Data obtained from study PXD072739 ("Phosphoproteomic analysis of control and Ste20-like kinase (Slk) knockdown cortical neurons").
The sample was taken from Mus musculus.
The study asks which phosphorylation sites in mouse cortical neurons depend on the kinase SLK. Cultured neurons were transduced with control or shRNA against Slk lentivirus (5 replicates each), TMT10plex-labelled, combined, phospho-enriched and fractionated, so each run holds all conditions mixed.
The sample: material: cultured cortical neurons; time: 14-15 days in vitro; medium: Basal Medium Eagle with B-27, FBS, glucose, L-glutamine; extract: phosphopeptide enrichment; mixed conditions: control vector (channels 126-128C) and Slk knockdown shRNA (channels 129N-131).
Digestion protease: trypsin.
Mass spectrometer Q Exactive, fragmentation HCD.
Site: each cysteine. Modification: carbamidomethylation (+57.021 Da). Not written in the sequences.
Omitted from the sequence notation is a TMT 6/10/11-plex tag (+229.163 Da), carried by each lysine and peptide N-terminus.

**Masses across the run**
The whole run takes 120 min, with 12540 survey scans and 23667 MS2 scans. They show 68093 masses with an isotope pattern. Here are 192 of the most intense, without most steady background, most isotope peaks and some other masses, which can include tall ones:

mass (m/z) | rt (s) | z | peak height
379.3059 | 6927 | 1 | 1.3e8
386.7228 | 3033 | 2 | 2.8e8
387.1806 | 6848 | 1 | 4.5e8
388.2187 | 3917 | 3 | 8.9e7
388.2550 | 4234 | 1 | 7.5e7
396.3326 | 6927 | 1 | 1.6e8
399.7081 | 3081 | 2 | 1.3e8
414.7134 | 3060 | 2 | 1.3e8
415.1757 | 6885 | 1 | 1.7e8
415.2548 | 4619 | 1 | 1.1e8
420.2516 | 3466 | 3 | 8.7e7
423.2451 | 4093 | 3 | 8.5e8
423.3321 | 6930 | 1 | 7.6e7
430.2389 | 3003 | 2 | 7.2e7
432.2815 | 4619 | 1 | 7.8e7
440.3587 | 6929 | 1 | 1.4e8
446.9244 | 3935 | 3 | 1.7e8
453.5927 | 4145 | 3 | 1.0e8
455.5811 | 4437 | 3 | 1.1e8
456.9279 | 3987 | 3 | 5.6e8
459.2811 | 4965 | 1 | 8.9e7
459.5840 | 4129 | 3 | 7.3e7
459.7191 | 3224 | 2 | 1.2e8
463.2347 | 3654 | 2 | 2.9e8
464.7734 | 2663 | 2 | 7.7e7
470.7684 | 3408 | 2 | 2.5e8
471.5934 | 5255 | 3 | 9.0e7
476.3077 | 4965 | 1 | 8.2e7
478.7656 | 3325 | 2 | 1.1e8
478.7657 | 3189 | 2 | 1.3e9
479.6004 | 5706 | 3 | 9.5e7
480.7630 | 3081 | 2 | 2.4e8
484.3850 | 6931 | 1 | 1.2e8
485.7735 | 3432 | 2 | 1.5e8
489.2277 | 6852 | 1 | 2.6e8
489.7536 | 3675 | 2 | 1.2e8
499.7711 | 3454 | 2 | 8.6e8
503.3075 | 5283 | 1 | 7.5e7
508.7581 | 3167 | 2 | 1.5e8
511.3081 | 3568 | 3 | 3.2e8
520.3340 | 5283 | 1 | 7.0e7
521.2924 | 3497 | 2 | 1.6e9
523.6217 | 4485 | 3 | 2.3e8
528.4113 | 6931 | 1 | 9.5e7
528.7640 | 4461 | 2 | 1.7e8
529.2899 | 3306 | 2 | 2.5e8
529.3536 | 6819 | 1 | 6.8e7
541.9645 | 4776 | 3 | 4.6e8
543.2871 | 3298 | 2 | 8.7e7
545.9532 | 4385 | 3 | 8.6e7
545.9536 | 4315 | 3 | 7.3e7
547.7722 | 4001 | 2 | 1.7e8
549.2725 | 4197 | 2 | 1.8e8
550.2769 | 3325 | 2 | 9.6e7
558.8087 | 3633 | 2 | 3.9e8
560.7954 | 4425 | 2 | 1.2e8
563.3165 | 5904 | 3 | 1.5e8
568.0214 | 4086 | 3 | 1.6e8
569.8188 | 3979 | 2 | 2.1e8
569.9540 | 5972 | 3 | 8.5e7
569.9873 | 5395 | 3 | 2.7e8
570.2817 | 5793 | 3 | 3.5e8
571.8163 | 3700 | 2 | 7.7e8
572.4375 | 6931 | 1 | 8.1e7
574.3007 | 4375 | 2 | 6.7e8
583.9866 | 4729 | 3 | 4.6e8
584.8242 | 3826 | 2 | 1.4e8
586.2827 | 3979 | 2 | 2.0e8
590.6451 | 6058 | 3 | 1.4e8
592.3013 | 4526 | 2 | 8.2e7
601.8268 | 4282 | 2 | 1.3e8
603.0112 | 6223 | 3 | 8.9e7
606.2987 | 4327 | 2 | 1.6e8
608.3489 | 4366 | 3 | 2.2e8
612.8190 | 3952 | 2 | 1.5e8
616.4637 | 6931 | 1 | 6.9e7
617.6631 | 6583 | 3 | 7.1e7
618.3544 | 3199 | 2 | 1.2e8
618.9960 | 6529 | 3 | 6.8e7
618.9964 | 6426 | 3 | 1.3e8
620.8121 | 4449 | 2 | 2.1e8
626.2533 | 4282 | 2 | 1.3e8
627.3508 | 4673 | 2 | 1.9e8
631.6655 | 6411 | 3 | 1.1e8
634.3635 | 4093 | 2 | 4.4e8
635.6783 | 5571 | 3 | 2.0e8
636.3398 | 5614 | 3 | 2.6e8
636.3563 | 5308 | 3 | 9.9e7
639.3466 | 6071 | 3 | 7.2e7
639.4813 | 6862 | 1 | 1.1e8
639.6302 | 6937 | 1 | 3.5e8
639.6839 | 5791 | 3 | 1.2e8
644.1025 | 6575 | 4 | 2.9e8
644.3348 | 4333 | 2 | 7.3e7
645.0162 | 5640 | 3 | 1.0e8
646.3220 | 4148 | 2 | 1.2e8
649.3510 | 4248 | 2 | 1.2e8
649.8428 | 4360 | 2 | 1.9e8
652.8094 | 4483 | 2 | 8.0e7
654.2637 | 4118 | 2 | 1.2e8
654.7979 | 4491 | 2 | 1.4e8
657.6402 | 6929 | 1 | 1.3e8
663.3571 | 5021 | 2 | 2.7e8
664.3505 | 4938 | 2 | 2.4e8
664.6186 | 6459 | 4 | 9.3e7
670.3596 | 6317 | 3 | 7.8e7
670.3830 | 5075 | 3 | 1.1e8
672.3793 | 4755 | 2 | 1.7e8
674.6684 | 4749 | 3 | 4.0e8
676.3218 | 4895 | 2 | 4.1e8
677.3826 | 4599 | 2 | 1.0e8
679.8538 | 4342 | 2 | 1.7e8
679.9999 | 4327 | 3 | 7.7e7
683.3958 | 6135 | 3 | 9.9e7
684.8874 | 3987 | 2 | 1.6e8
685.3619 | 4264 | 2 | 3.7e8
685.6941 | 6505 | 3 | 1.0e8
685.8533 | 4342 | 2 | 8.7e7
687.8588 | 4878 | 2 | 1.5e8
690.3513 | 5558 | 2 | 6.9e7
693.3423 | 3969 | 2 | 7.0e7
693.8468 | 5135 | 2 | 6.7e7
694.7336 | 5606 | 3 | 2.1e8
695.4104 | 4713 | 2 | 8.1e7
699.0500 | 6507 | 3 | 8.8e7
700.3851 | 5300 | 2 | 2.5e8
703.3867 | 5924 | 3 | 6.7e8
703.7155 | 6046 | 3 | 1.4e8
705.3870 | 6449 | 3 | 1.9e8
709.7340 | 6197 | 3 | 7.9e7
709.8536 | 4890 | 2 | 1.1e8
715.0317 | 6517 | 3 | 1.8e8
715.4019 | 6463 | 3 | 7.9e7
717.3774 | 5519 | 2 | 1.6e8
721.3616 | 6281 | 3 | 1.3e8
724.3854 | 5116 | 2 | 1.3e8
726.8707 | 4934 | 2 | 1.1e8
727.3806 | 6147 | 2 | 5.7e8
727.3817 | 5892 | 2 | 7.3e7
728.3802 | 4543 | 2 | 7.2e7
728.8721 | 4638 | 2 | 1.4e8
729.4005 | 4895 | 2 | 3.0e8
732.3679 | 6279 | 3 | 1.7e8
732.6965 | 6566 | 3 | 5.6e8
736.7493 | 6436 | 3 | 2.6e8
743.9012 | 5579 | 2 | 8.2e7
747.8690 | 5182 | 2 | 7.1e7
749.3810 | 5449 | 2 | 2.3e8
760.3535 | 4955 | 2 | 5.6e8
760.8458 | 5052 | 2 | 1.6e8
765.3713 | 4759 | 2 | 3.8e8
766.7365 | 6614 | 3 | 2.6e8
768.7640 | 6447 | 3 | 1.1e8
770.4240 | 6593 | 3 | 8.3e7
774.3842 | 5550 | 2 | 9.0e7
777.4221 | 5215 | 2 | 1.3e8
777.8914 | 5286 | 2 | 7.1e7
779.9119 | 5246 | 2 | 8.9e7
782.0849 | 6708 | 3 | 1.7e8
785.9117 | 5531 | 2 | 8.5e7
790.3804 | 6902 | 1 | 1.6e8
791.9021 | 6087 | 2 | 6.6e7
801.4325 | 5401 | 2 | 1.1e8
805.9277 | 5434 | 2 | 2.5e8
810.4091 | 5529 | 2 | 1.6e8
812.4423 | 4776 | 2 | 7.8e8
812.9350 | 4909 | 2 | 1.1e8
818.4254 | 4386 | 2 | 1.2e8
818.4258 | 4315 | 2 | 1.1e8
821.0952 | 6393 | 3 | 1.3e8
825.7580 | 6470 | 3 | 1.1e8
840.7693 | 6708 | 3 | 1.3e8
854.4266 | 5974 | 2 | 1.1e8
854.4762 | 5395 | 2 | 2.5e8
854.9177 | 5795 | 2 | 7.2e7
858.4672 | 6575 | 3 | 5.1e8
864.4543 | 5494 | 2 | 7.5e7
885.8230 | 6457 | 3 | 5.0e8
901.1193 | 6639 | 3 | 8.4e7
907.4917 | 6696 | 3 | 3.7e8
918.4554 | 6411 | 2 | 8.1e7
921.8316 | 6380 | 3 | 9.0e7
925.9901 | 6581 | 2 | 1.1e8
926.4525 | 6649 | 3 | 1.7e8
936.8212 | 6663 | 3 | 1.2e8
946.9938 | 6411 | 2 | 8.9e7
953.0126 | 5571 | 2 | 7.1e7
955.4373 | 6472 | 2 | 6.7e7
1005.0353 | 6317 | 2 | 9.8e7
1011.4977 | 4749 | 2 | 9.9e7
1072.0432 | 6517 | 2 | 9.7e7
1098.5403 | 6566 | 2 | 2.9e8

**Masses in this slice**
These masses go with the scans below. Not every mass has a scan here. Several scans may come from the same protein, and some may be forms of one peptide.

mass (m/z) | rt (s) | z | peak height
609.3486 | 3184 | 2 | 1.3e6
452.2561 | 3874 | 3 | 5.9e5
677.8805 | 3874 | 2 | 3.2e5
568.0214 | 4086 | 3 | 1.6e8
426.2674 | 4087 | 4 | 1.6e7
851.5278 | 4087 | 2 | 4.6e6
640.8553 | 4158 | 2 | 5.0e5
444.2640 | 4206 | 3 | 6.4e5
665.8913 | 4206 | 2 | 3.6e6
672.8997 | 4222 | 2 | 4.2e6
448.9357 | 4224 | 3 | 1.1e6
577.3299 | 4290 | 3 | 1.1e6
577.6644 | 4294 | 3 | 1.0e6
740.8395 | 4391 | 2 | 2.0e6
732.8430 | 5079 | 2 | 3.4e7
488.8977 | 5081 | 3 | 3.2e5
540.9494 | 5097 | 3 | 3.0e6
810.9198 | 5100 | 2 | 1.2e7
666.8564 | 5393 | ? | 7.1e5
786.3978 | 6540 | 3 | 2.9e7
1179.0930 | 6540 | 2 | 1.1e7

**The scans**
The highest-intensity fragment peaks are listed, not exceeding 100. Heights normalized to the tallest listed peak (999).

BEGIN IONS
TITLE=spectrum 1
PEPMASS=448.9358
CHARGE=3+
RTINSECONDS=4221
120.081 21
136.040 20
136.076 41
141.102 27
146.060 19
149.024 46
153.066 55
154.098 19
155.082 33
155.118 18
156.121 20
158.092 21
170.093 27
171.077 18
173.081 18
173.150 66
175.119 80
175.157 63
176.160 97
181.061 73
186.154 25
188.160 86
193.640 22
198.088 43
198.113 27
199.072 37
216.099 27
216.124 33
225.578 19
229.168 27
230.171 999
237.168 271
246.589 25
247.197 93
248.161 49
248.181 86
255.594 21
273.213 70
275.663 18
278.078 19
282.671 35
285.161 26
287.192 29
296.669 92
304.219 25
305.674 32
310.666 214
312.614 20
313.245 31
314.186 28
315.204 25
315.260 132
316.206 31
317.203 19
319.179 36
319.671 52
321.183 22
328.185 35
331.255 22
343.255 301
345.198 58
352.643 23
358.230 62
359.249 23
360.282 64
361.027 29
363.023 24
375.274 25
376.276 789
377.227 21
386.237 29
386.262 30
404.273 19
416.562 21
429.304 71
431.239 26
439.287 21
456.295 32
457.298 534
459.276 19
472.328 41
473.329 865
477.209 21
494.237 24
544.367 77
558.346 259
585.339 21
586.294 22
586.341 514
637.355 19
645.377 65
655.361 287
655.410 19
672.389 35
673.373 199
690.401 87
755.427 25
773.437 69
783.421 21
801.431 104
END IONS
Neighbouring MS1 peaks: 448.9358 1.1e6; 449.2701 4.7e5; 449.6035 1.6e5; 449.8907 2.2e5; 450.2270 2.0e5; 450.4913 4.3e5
Likeliest peptide: LNESQAPK [0.99]
Marked peaks: 198.088 = internal SQ-H2O; 216.099 = internal SQ; 230.171 = intact tag; 237.168 = y2++; 315.260 = a1; 343.255 = b1; 359.249 = y1-NH3; 376.276 = y1; 429.304 = a2; 439.287 = b2-H2O; 457.298 = b2; 473.329 = y2; 544.367 = y3; 558.346 = a3; 586.341 = b3; 645.377 = a4; 655.361 = b4-H2O; 673.373 = b4; 773.437 = a5; 783.421 = b5-H2O; 801.431 = b5

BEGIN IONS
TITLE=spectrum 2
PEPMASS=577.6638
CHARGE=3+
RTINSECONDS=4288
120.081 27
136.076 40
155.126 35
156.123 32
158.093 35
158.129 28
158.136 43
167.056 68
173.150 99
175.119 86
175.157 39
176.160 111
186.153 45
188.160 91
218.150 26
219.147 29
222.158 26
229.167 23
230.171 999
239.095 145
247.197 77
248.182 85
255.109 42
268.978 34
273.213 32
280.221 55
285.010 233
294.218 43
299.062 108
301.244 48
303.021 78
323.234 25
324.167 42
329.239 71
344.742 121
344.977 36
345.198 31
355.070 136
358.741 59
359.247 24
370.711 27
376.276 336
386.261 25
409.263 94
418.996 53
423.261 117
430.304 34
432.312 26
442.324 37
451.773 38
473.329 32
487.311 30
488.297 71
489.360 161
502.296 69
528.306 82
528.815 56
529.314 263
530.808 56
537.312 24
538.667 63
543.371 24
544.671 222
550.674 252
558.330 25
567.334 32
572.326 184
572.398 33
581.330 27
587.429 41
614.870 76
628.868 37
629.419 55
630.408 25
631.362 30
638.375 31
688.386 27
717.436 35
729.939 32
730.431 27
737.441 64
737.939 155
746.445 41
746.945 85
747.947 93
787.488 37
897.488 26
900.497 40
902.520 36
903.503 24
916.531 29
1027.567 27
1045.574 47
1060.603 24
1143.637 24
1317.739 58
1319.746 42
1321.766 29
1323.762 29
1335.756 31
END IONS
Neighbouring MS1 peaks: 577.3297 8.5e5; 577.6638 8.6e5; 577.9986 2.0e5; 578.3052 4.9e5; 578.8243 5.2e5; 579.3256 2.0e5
Likeliest peptide: KEEGTGT[Phospho]LK isolated at M+1 [0.99]
Marked peaks: 230.171 = intact tag; 294.218 = b1++; 358.741 = b2++; 359.247 = y1-NH3; 376.276 = y1; 423.261 = b3++; 451.773 = b4++; 489.360 = y2; 502.296 = b5++; 530.808 = b6++; 544.671 = precursor-H3PO4+++; 572.326 = b7-H3PO4++; 572.398 = y3-H3PO4; 587.429 = b1; 628.868 = b8-H3PO4++; 629.419 = y4-H3PO4; 787.488 = y6-H3PO4; 916.531 = y7-H3PO4; 1045.574 = y8-H3PO4; 1060.603 = b6; 1143.637 = b7-H3PO4

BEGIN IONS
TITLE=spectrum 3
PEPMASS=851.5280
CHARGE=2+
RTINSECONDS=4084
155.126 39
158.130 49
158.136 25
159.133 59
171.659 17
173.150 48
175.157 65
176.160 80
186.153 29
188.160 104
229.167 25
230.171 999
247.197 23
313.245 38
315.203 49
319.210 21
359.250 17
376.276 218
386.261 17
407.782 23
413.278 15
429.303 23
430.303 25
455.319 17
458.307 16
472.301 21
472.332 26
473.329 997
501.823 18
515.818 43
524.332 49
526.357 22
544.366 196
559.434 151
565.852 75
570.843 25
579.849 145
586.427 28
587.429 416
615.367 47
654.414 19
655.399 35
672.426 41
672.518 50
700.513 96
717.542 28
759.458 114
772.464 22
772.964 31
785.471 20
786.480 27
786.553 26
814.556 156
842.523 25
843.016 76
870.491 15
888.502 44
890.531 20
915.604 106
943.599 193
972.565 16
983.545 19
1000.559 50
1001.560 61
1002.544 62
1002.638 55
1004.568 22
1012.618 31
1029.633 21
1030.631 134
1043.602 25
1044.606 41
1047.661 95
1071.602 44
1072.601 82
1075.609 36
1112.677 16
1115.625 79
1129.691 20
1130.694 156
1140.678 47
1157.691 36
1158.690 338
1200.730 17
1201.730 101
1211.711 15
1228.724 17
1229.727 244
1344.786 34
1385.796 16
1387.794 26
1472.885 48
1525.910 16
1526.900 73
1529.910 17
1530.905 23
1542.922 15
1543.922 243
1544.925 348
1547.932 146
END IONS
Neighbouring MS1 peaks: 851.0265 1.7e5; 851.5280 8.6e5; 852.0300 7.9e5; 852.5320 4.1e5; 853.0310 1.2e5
Relative to scan 1, the neutral mass is about 357.26 Da heavier. Recurring here: scan 1's y1, y2 and y3. Moved by the same mass: that scan's b1 to 700.513 (b2 here), b2 to 814.556 (b3 here), b3 to 943.599 (b4 here), b4 to 1030.631 (b5 here), b5 to 1158.690 (b6 here).
Likeliest peptide: KLNESQAPK [0.99]
Marked peaks: 230.171 = intact tag; 359.250 = y1-NH3; 376.276 = y1; 455.319 = y2-H2O; 472.301 = b4++; 473.329 = y2; 515.818 = b5++; 526.357 = y3-H2O; 544.366 = y3; 559.434 = a1; 570.843 = b6-H2O++; 579.849 = b6++; 587.429 = b1; 615.367 = b7++; 654.414 = y4-H2O; 655.399 = y4-NH3; 672.426 = y4; 672.518 = a2; 700.513 = b2; 759.458 = y5; 814.556 = b3; 842.523 = precursor-H2O++; 843.016 = precursor-NH3++; 870.491 = y6-H2O; 888.502 = y6; 915.604 = a4; 943.599 = b4; 1002.544 = y7; 1002.638 = a5; 1012.618 = b5-H2O; 1030.631 = b5; 1115.625 = y8; 1130.694 = a6; 1140.678 = b6-H2O; 1158.690 = b6; 1201.730 = a7; 1211.711 = b7-H2O; 1229.727 = b7

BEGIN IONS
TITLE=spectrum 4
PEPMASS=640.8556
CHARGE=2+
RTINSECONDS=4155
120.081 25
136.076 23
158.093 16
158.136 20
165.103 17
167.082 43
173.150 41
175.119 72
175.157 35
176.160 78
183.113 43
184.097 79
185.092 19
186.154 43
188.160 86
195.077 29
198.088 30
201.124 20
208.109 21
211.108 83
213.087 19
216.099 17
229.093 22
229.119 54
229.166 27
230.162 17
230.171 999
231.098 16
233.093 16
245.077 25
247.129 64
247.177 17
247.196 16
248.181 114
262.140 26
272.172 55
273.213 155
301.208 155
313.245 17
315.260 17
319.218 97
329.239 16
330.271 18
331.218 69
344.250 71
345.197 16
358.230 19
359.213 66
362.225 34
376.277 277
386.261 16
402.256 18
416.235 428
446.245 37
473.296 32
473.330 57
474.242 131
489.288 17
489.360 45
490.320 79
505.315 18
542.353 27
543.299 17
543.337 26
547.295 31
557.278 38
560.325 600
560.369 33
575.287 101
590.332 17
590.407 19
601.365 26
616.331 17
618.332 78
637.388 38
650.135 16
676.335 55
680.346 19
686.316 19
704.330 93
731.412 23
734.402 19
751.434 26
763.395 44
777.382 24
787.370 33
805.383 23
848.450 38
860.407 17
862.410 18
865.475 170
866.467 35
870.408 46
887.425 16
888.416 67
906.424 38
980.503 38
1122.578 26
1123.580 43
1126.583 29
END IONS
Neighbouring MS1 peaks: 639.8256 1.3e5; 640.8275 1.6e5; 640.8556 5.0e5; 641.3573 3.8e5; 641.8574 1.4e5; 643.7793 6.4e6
Likeliest peptide: ADNNFNK [0.99]
Marked peaks: 120.081 = imm F; 230.171 = intact tag; 273.213 = a1; 301.208 = b1; 376.277 = y1; 416.235 = b2; 473.296 = y2-NH3; 490.320 = y2; 637.388 = y3; 734.402 = y4-NH3; 751.434 = y4; 848.450 = y5-NH3; 865.475 = y5; 887.425 = b6-H2O; 980.503 = y6

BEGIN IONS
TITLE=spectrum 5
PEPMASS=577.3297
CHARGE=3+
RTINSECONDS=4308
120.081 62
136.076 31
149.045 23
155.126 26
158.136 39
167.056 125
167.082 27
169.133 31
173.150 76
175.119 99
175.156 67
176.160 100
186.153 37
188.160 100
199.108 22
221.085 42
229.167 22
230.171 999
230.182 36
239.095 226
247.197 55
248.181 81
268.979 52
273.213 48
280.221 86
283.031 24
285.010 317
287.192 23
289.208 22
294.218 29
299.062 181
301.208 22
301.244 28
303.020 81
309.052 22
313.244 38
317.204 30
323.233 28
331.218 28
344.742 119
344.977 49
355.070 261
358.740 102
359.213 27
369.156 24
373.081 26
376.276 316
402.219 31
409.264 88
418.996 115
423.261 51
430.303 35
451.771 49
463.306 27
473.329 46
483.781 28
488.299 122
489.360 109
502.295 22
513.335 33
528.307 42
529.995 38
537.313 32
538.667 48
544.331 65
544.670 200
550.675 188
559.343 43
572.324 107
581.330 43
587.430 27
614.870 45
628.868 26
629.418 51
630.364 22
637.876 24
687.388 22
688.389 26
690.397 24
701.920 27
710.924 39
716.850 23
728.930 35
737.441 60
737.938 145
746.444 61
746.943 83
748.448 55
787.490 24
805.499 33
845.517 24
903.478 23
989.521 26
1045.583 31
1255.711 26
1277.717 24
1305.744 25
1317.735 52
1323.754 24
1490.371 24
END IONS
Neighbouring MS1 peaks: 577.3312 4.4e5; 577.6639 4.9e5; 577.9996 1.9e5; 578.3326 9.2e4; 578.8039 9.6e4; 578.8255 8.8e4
Likeliest peptide: KEEGTGT[Phospho]LK [0.95]
Marked peaks: 230.171 = intact tag; 294.218 = b1++; 358.740 = b2++; 376.276 = y1; 423.261 = b3++; 451.771 = b4++; 489.360 = y2; 502.295 = b5++; 544.670 = precursor-H3PO4+++; 572.324 = b7-H3PO4++; 587.430 = b1; 628.868 = b8-H3PO4++; 629.418 = y4-H3PO4; 787.490 = y6-H3PO4; 845.517 = b3; 1045.583 = y8-H3PO4

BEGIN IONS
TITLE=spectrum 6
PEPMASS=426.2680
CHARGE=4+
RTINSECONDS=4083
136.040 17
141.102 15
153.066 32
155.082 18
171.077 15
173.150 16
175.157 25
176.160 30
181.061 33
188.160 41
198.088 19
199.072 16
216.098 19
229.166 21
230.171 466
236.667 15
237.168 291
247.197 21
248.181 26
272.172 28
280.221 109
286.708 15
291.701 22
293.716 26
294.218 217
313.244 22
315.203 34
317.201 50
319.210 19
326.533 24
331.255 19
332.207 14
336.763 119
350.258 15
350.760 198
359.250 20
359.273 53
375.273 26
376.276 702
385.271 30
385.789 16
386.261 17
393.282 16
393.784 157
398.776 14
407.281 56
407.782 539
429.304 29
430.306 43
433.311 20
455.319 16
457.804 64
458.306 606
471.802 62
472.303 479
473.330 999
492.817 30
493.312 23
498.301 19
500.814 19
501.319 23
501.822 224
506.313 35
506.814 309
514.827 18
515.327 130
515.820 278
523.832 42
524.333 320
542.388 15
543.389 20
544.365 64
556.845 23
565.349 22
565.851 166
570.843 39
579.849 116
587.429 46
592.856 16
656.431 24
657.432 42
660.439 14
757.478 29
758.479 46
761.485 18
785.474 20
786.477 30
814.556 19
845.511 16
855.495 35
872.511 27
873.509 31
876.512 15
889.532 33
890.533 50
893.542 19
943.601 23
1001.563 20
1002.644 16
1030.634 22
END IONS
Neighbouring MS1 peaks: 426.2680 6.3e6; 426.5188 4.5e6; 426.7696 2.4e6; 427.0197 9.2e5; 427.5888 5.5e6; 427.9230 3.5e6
Same neutral mass as scan 3, in a different charge state and at about the same time. Recurring here: scan 3's b4, b4++, b5, b5++, b6++, y1, y2 and y3.
Likeliest peptide: KLNESQAPK [0.99]
Marked peaks: 198.088 = internal SQ-H2O; 216.098 = internal SQ; 230.171 = intact tag; 237.168 = y2++; 294.218 = b1++; 350.760 = b2++; 359.250 = y1-NH3; 376.276 = y1; 398.776 = b3-H2O++; 407.782 = b3++; 455.319 = y2-H2O; 472.303 = b4++; 473.330 = y2; 506.814 = b5-H2O++; 515.820 = b5++; 544.365 = y3; 570.843 = b6-H2O++; 579.849 = b6++; 587.429 = b1; 814.556 = b3; 943.601 = b4; 1030.634 = b5

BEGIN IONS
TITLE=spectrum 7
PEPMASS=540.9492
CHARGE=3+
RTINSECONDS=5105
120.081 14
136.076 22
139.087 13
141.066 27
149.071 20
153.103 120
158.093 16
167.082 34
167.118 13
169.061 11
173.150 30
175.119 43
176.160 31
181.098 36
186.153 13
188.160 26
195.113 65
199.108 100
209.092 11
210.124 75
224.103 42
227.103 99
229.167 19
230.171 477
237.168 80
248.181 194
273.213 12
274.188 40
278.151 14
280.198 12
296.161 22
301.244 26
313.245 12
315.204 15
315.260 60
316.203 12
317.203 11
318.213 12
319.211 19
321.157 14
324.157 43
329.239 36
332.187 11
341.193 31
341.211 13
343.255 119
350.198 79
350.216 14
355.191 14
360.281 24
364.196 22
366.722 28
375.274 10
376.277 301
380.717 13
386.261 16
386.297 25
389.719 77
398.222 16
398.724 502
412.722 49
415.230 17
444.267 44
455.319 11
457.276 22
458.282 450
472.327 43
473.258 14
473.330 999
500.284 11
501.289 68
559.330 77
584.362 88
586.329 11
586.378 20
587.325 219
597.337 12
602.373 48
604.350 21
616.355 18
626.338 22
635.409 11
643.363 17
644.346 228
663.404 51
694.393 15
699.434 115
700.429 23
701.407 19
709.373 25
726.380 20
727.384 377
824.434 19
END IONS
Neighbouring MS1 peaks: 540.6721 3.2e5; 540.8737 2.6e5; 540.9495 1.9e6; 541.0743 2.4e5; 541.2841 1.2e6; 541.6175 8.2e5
Likeliest peptide: LDEGT[Phospho]PPEPK [0.99]
Marked peaks: 167.118 = internal PP-CO; 195.113 = internal PP; 199.108 = internal PE-CO; 209.092 = internal PE-H2O; 227.103 = internal PE; 230.171 = intact tag; 237.168 = y2++; 315.260 = a1; 324.157 = internal PPE; 341.211 = y4-H2O++; 343.255 = b1; 350.216 = y4++; 376.277 = y1; 455.319 = y2-H2O; 458.282 = b2; 473.330 = y2; 559.330 = a3; 584.362 = y3-H2O; 587.325 = b3; 602.373 = y3; 616.355 = a4; 626.338 = b4-H2O; 644.346 = b4; 727.384 = b5-H3PO4; 824.434 = b6-H3PO4

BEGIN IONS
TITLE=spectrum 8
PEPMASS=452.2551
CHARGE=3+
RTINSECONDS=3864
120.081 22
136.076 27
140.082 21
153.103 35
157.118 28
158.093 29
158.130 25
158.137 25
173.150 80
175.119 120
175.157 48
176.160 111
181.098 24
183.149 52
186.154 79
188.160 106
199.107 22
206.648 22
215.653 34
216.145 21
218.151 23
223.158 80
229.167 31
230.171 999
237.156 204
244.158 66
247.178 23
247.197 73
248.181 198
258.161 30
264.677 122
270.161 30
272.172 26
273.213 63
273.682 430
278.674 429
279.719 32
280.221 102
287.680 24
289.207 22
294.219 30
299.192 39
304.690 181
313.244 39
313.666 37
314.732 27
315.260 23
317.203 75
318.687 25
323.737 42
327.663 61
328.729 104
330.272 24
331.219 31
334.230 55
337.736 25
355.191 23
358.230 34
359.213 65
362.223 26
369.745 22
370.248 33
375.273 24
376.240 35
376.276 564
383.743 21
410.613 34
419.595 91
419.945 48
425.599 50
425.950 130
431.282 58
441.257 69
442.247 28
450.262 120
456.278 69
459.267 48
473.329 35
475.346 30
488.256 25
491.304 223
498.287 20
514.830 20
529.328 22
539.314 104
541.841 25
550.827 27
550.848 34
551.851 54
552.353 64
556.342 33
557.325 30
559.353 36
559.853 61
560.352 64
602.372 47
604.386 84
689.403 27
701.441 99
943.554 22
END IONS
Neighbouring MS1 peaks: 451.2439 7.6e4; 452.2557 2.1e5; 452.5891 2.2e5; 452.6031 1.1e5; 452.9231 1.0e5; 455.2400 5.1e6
Likeliest peptide: SRT[Phospho]PLDK [0.99]
Marked peaks: 230.171 = intact tag; 237.156 = b2++; 278.674 = b3-H3PO4++; 289.207 = a1; 317.203 = b1; 327.663 = b3++; 376.276 = y1; 383.743 = b5-H3PO4++; 419.595 = precursor-H3PO4+++; 441.257 = b6-H3PO4++; 456.278 = b2-NH3; 491.304 = y2; 556.342 = b3-H3PO4; 604.386 = y3; 701.441 = y4

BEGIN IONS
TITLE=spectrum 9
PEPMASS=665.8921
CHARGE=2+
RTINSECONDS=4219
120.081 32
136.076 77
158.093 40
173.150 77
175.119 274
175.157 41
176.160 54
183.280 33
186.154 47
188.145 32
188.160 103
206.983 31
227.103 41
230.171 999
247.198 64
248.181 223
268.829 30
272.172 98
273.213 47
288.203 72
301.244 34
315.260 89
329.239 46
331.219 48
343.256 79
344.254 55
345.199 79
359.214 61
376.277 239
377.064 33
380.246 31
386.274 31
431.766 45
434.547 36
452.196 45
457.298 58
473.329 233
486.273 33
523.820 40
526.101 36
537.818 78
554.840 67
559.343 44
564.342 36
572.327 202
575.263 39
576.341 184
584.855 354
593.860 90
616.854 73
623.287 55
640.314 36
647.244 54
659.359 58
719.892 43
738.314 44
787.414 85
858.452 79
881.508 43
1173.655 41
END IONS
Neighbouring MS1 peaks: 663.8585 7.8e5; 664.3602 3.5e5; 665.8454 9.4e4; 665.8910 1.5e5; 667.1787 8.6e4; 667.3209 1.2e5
Likeliest peptide: LNDSQAPK [0.99]
Marked peaks: 230.171 = intact tag; 315.260 = a1; 343.256 = b1; 376.277 = y1; 457.298 = b2; 473.329 = y2; 572.327 = b3; 659.359 = b4; 787.414 = b5; 858.452 = b6

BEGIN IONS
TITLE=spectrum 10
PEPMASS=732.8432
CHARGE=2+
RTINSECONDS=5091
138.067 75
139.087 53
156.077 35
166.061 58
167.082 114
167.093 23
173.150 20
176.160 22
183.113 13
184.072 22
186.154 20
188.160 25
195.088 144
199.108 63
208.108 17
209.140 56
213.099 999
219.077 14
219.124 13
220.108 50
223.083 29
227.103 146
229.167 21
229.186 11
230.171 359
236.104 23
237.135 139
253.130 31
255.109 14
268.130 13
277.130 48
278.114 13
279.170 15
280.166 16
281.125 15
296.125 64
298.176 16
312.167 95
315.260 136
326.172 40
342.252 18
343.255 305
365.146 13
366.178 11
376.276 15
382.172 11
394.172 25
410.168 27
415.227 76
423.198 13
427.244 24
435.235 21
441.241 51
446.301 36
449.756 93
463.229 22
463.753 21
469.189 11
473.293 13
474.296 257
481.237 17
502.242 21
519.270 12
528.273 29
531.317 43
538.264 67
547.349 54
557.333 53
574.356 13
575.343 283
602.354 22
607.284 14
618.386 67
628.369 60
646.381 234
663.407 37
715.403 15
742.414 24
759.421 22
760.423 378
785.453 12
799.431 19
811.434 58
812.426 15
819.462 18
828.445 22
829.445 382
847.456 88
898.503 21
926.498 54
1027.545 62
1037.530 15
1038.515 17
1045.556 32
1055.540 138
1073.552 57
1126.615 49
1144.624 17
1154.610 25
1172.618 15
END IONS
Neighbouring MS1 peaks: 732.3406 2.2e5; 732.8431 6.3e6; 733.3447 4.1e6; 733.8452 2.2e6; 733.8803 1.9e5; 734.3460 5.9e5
Likeliest peptide: LMTANS[Phospho]PEVHG [0.99]
Marked peaks: 195.088 = y2-H2O; 199.108 = internal PE-CO; 209.140 = internal VH-CO; 213.099 = y2; 227.103 = internal PE; 230.171 = intact tag; 237.135 = internal VH; 312.167 = y3; 315.260 = a1; 326.172 = internal PEV; 343.255 = b1; 366.178 = internal EVH; 423.198 = y4-H2O; 446.301 = a2; 463.229 = internal PEVH; 474.296 = b2; 538.264 = y5; 547.349 = a3; 557.333 = b3-H2O; 575.343 = b3; 607.284 = y6-H3PO4; 618.386 = a4; 628.369 = b4-H2O; 646.381 = b4; 742.414 = b5-H2O; 760.423 = b5; 829.445 = b6-H3PO4; 926.498 = b7-H3PO4; 1055.540 = b8-H3PO4; 1154.610 = b9-H3PO4

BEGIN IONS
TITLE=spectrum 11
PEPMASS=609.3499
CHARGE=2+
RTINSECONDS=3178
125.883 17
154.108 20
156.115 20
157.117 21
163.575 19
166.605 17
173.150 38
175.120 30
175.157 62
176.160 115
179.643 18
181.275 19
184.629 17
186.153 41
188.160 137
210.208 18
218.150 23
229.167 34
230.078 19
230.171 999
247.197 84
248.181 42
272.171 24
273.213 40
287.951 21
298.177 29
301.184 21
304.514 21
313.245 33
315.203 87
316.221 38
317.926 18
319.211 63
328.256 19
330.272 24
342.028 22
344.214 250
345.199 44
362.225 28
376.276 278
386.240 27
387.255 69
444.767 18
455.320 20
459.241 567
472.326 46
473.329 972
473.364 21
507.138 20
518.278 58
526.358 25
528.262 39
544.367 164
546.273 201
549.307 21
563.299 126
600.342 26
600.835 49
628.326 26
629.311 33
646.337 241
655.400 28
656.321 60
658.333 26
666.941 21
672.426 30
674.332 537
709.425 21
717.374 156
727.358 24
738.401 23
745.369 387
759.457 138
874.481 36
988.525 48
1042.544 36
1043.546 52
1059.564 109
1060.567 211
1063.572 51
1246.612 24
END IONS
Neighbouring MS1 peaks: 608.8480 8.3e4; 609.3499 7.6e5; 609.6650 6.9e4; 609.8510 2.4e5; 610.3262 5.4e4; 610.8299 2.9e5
Relative to scan 9, the neutral mass is about 113.08 Da lighter. Recurring here: scan 9's y1 and y2. Shifted by that mass: that scan's b2 to 344.214 (b1 here), b3 to 459.241 (b2 here), b4 to 546.273 (b3 here), b5 to 674.332 (b4 here), b6 to 745.369 (b5 here).
Likeliest peptide: NDSQAPK [0.99]
Marked peaks: 230.171 = intact tag; 316.221 = a1; 344.214 = b1; 376.276 = y1; 455.320 = y2-H2O; 459.241 = b2; 473.329 = y2; 518.278 = a3; 526.358 = y3-H2O; 528.262 = b3-H2O; 544.367 = y3; 546.273 = b3; 600.342 = precursor-H2O++; 600.835 = precursor-NH3++; 646.337 = a4; 655.400 = y4-NH3; 656.321 = b4-H2O; 672.426 = y4; 674.332 = b4; 717.374 = a5; 727.358 = b5-H2O; 745.369 = b5; 759.457 = y5; 874.481 = y6

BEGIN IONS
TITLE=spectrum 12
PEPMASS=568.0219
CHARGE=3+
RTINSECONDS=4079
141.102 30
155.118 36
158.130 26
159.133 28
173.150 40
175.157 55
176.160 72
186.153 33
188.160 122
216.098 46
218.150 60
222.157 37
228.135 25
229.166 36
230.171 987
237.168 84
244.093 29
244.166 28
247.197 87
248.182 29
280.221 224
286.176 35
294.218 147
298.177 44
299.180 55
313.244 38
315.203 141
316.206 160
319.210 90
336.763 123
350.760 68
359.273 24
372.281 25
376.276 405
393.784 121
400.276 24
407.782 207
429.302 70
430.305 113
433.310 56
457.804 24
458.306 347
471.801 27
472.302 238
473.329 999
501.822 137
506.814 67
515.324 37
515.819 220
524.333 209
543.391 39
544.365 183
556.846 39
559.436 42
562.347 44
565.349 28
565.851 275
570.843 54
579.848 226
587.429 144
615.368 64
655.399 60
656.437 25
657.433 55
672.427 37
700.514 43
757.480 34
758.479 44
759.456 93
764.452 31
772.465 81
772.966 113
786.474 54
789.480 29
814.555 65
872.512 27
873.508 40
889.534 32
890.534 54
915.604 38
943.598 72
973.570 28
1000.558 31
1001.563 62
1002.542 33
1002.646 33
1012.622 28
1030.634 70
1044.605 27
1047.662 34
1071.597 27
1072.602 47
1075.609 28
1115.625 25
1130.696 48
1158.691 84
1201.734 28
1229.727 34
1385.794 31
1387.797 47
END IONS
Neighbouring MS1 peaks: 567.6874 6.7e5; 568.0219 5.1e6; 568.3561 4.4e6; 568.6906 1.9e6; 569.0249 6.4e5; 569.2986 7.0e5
Same neutral mass as scan 6, in a different charge state and at about the same time. Shared peaks include that scan's b4++, b5, b5++, b6++, y1, y2, y2++ and y3.
Likeliest peptide: KLNESQAPK [0.99]
Marked peaks: 216.098 = internal SQ; 228.135 = internal LN; 230.171 = intact tag; 237.168 = y2++; 244.093 = internal NE; 294.218 = b1++; 350.760 = b2++; 376.276 = y1; 407.782 = b3++; 472.302 = b4++; 473.329 = y2; 506.814 = b5-H2O++; 515.819 = b5++; 544.365 = y3; 559.436 = a1; 562.347 = precursor-NH3+++; 570.843 = b6-H2O++; 579.848 = b6++; 587.429 = b1; 615.368 = b7++; 655.399 = y4-NH3; 672.427 = y4; 700.514 = b2; 759.456 = y5; 814.555 = b3; 915.604 = a4; 943.598 = b4; 1002.542 = y7; 1012.622 = b5-H2O; 1030.634 = b5; 1115.625 = y8; 1130.696 = a6; 1158.691 = b6; 1201.734 = a7; 1229.727 = b7

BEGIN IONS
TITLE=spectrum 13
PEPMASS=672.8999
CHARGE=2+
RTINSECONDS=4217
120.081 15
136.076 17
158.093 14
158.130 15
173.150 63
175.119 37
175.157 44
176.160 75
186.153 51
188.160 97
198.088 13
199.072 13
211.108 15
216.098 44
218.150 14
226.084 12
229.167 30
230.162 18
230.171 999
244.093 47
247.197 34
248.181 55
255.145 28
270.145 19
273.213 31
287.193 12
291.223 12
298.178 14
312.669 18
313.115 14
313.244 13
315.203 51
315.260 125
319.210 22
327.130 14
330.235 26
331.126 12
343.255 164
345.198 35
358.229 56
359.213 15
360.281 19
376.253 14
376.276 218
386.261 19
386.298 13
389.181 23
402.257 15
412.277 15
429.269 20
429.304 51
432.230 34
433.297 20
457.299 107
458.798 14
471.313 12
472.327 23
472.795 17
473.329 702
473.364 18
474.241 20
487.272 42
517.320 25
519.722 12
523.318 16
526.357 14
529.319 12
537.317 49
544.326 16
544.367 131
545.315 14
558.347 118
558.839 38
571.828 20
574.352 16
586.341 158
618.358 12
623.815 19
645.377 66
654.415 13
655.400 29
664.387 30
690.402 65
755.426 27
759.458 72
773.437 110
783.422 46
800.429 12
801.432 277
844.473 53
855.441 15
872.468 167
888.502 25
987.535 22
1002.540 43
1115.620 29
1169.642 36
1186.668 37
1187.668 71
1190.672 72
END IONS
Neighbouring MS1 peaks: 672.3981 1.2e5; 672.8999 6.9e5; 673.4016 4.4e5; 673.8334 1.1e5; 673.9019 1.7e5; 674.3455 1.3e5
Same neutral mass as scan 1, at another charge and at about the same time. Recurring here: that scan's b1, b2, b3, b5, y1, y2 and y3.
Likeliest peptide: LNESQAPK [0.99]
Marked peaks: 198.088 = internal SQ-H2O; 216.098 = internal SQ; 226.084 = internal NE-H2O; 230.171 = intact tag; 244.093 = internal NE; 313.115 = internal NES-H2O; 315.260 = a1; 331.126 = internal NES; 343.255 = b1; 376.276 = y1; 429.304 = a2; 457.299 = b2; 473.329 = y2; 526.357 = y3-H2O; 544.367 = y3; 558.347 = a3; 586.341 = b3; 654.415 = y4-H2O; 655.400 = y4-NH3; 664.387 = precursor-NH3++; 759.458 = y5; 773.437 = a5; 783.422 = b5-H2O; 801.432 = b5; 844.473 = a6; 855.441 = b6-NH3; 872.468 = b6; 888.502 = y6; 1002.540 = y7

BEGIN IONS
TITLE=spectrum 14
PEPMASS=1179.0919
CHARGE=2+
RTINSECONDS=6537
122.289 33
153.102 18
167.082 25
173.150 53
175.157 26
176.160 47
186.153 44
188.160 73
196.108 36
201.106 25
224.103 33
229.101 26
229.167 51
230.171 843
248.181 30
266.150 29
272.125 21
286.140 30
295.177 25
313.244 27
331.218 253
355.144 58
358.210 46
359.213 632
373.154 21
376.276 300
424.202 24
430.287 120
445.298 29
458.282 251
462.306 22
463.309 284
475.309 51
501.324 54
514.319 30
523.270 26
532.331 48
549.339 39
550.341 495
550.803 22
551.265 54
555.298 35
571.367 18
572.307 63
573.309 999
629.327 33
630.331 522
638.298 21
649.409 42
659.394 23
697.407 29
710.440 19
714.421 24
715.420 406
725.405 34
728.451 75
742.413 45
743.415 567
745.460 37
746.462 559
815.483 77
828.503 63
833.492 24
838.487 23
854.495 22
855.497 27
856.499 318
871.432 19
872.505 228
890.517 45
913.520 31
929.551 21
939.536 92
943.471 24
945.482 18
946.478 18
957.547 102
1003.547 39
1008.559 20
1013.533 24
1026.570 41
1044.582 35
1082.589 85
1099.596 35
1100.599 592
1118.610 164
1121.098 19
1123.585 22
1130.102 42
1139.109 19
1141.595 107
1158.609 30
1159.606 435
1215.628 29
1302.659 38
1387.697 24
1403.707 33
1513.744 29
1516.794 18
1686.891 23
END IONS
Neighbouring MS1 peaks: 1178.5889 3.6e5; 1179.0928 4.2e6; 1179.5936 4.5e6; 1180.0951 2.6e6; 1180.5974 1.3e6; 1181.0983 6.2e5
Likeliest peptide: EVDGLLTSDPMGS[Phospho]PVSSK [0.99]
Marked peaks: 201.106 = internal PM-CO; 229.101 = internal PM; 230.171 = intact tag; 272.125 = internal VDG; 286.140 = internal DGL; 331.218 = a1; 359.213 = b1; 376.276 = y1; 430.287 = a2; 445.298 = y2-H2O; 458.282 = b2; 463.309 = y2; 532.331 = y3-H2O; 550.341 = y3; 550.803 = y9-H3PO4++; 555.298 = b3-H2O; 573.309 = b3; 630.331 = b4; 649.409 = y4; 715.420 = a5; 725.405 = b5-H2O; 728.451 = y5-H2O; 743.415 = b5; 746.462 = y5; 815.483 = y6-H3PO4; 828.503 = a6; 838.487 = b6-H2O; 856.499 = b6; 872.505 = y7-H3PO4; 929.551 = a7; 939.536 = b7-H2O; 957.547 = b7; 1003.547 = y8-H3PO4; 1026.570 = b8-H2O; 1044.582 = b8; 1100.599 = y9-H3PO4; 1130.102 = precursor-H3PO4++; 1141.595 = b9-H2O; 1159.606 = b9; 1215.628 = y10-H3PO4; 1302.659 = y11-H3PO4; 1387.697 = b11; 1403.707 = y12-H3PO4; 1513.744 = b13-H3PO4; 1516.794 = y13-H3PO4; 1686.891 = y15-H3PO4

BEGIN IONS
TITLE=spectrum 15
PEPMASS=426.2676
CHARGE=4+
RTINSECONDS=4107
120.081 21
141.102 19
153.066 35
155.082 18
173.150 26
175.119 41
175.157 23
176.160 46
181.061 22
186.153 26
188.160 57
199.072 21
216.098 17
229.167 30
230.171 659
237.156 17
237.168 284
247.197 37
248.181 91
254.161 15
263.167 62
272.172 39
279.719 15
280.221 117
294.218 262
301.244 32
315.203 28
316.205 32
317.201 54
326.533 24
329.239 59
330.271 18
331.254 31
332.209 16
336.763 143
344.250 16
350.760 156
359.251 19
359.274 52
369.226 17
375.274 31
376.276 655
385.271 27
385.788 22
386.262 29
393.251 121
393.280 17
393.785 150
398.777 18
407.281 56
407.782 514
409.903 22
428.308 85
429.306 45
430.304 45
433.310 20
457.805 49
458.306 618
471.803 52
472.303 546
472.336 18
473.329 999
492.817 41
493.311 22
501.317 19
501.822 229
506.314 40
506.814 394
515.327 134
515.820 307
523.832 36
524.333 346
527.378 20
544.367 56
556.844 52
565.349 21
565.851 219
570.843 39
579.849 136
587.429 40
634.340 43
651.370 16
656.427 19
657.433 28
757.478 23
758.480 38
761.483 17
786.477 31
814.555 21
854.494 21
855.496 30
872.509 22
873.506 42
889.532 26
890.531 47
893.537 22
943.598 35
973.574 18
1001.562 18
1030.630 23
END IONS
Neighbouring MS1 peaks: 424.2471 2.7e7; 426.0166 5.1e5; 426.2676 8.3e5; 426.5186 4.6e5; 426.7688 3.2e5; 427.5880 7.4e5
The same neutral mass as scan 3, at another charge and at about the same time. The peaks in common include scan 3's b4, b4++, b5, b5++, b6++, y1, y2 and y3.
Likeliest peptide: KLNESQAPK [0.99]
Marked peaks: 216.098 = internal SQ; 230.171 = intact tag; 237.168 = y2++; 294.218 = b1++; 350.760 = b2++; 359.251 = y1-NH3; 376.276 = y1; 398.777 = b3-H2O++; 407.782 = b3++; 472.303 = b4++; 473.329 = y2; 506.814 = b5-H2O++; 515.820 = b5++; 544.367 = y3; 570.843 = b6-H2O++; 579.849 = b6++; 587.429 = b1; 814.555 = b3; 943.598 = b4; 1030.630 = b5

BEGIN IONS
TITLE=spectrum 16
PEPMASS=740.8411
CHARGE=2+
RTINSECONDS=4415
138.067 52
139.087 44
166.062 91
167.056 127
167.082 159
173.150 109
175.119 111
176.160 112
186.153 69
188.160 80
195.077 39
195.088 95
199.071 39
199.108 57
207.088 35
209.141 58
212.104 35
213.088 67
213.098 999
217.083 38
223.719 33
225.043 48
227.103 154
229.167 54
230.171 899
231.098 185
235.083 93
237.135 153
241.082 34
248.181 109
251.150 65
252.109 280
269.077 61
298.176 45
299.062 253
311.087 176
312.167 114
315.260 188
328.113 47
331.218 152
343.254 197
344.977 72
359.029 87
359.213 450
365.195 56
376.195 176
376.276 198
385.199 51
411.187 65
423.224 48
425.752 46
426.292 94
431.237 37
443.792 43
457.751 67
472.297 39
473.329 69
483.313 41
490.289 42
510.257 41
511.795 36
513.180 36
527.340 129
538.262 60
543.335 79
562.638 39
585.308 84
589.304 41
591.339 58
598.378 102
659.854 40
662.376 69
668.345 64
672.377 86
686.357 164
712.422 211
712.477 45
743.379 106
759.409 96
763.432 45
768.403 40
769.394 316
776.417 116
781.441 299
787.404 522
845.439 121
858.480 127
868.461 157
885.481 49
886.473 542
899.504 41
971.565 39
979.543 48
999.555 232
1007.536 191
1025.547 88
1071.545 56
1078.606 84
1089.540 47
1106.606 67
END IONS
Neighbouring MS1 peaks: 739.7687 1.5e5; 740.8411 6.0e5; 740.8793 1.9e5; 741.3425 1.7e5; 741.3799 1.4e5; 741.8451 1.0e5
Relative to scan 10, this peptide measures about 16.00 Da heavier. The peaks in common include that scan's b1, y2, y3 and y5. Shifted by that mass: scan 10's b2 to 490.289, b3 to 591.339, b4 to 662.376, b5 to 776.417.
Likeliest peptide: LM[Oxidation]TANS[Phospho]PEVHG [0.99]
Marked peaks: 195.088 = y2-H2O; 213.098 = y2; 230.171 = intact tag; 312.167 = y3; 315.260 = a1; 343.254 = b1; 426.292 = b2-CH4SO; 490.289 = b2; 527.340 = b3-CH4SO; 538.262 = y5; 591.339 = b3; 598.378 = b4-CH4SO; 662.376 = b4; 712.422 = b5-CH4SO; 776.417 = b5; 845.439 = b6-H3PO4

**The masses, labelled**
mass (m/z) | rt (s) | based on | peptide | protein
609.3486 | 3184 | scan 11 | NDSQAPK | spa of Staphylococcus aureus, a contaminant
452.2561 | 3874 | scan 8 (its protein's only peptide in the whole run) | SRT[Phospho]PLDK | Herc2 (rests on one peptide)
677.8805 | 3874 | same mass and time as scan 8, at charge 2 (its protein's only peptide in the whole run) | SRT[Phospho]PLDK | Herc2 (rests on one peptide)
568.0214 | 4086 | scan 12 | KLNESQAPK | spa of Staphylococcus aureus, a contaminant
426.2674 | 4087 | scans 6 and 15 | KLNESQAPK | spa of Staphylococcus aureus, a contaminant
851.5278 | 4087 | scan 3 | KLNESQAPK | spa of Staphylococcus aureus, a contaminant
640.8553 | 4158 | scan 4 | ADNNFNK | spa of Staphylococcus aureus, a contaminant
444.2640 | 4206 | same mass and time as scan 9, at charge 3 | LNDSQAPK | spa of Staphylococcus aureus, a contaminant
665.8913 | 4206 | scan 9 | LNDSQAPK | spa of Staphylococcus aureus, a contaminant
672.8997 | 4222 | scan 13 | LNESQAPK | spa of Staphylococcus aureus, a contaminant
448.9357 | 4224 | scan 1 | LNESQAPK | spa of Staphylococcus aureus, a contaminant
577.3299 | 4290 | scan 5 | KEEGTGT[Phospho]LK | Tln2
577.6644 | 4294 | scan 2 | KEEGTGT[Phospho]LK isolated at M+1 | Tln2
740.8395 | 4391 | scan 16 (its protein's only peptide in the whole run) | LM[Oxidation]TANS[Phospho]PEVHG | Snn (rests on one peptide)
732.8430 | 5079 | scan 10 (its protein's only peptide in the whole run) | LMTANS[Phospho]PEVHG | Snn (rests on one peptide)
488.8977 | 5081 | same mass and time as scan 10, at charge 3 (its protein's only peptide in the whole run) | LMTANS[Phospho]PEVHG | Snn (rests on one peptide)
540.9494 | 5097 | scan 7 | LDEGT[Phospho]PPEPK | Tln2
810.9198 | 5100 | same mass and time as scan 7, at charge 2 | LDEGT[Phospho]PPEPK | Tln2
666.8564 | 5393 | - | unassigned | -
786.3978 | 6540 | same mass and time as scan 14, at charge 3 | EVDGLLTSDPMGS[Phospho]PVSSK | Atxn2l
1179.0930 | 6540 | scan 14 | EVDGLLTSDPMGS[Phospho]PVSSK | Atxn2l

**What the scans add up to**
- Scans 1, 3, 4, 6, 9, 11, 12, 13 and 15: 5 peptides of Immunoglobulin G-binding protein A (spa, P38507, Staphylococcus aureus), a common contaminant. These scans cover residues 85-92 and 145-160 of its 508 residues.
- Scans 2, 5 and 7: 2 peptides of Talin 2 (Tln2, A0A1L1SQ51). These scans cover residues 142-150 and 1841-1850 of its 2544 residues.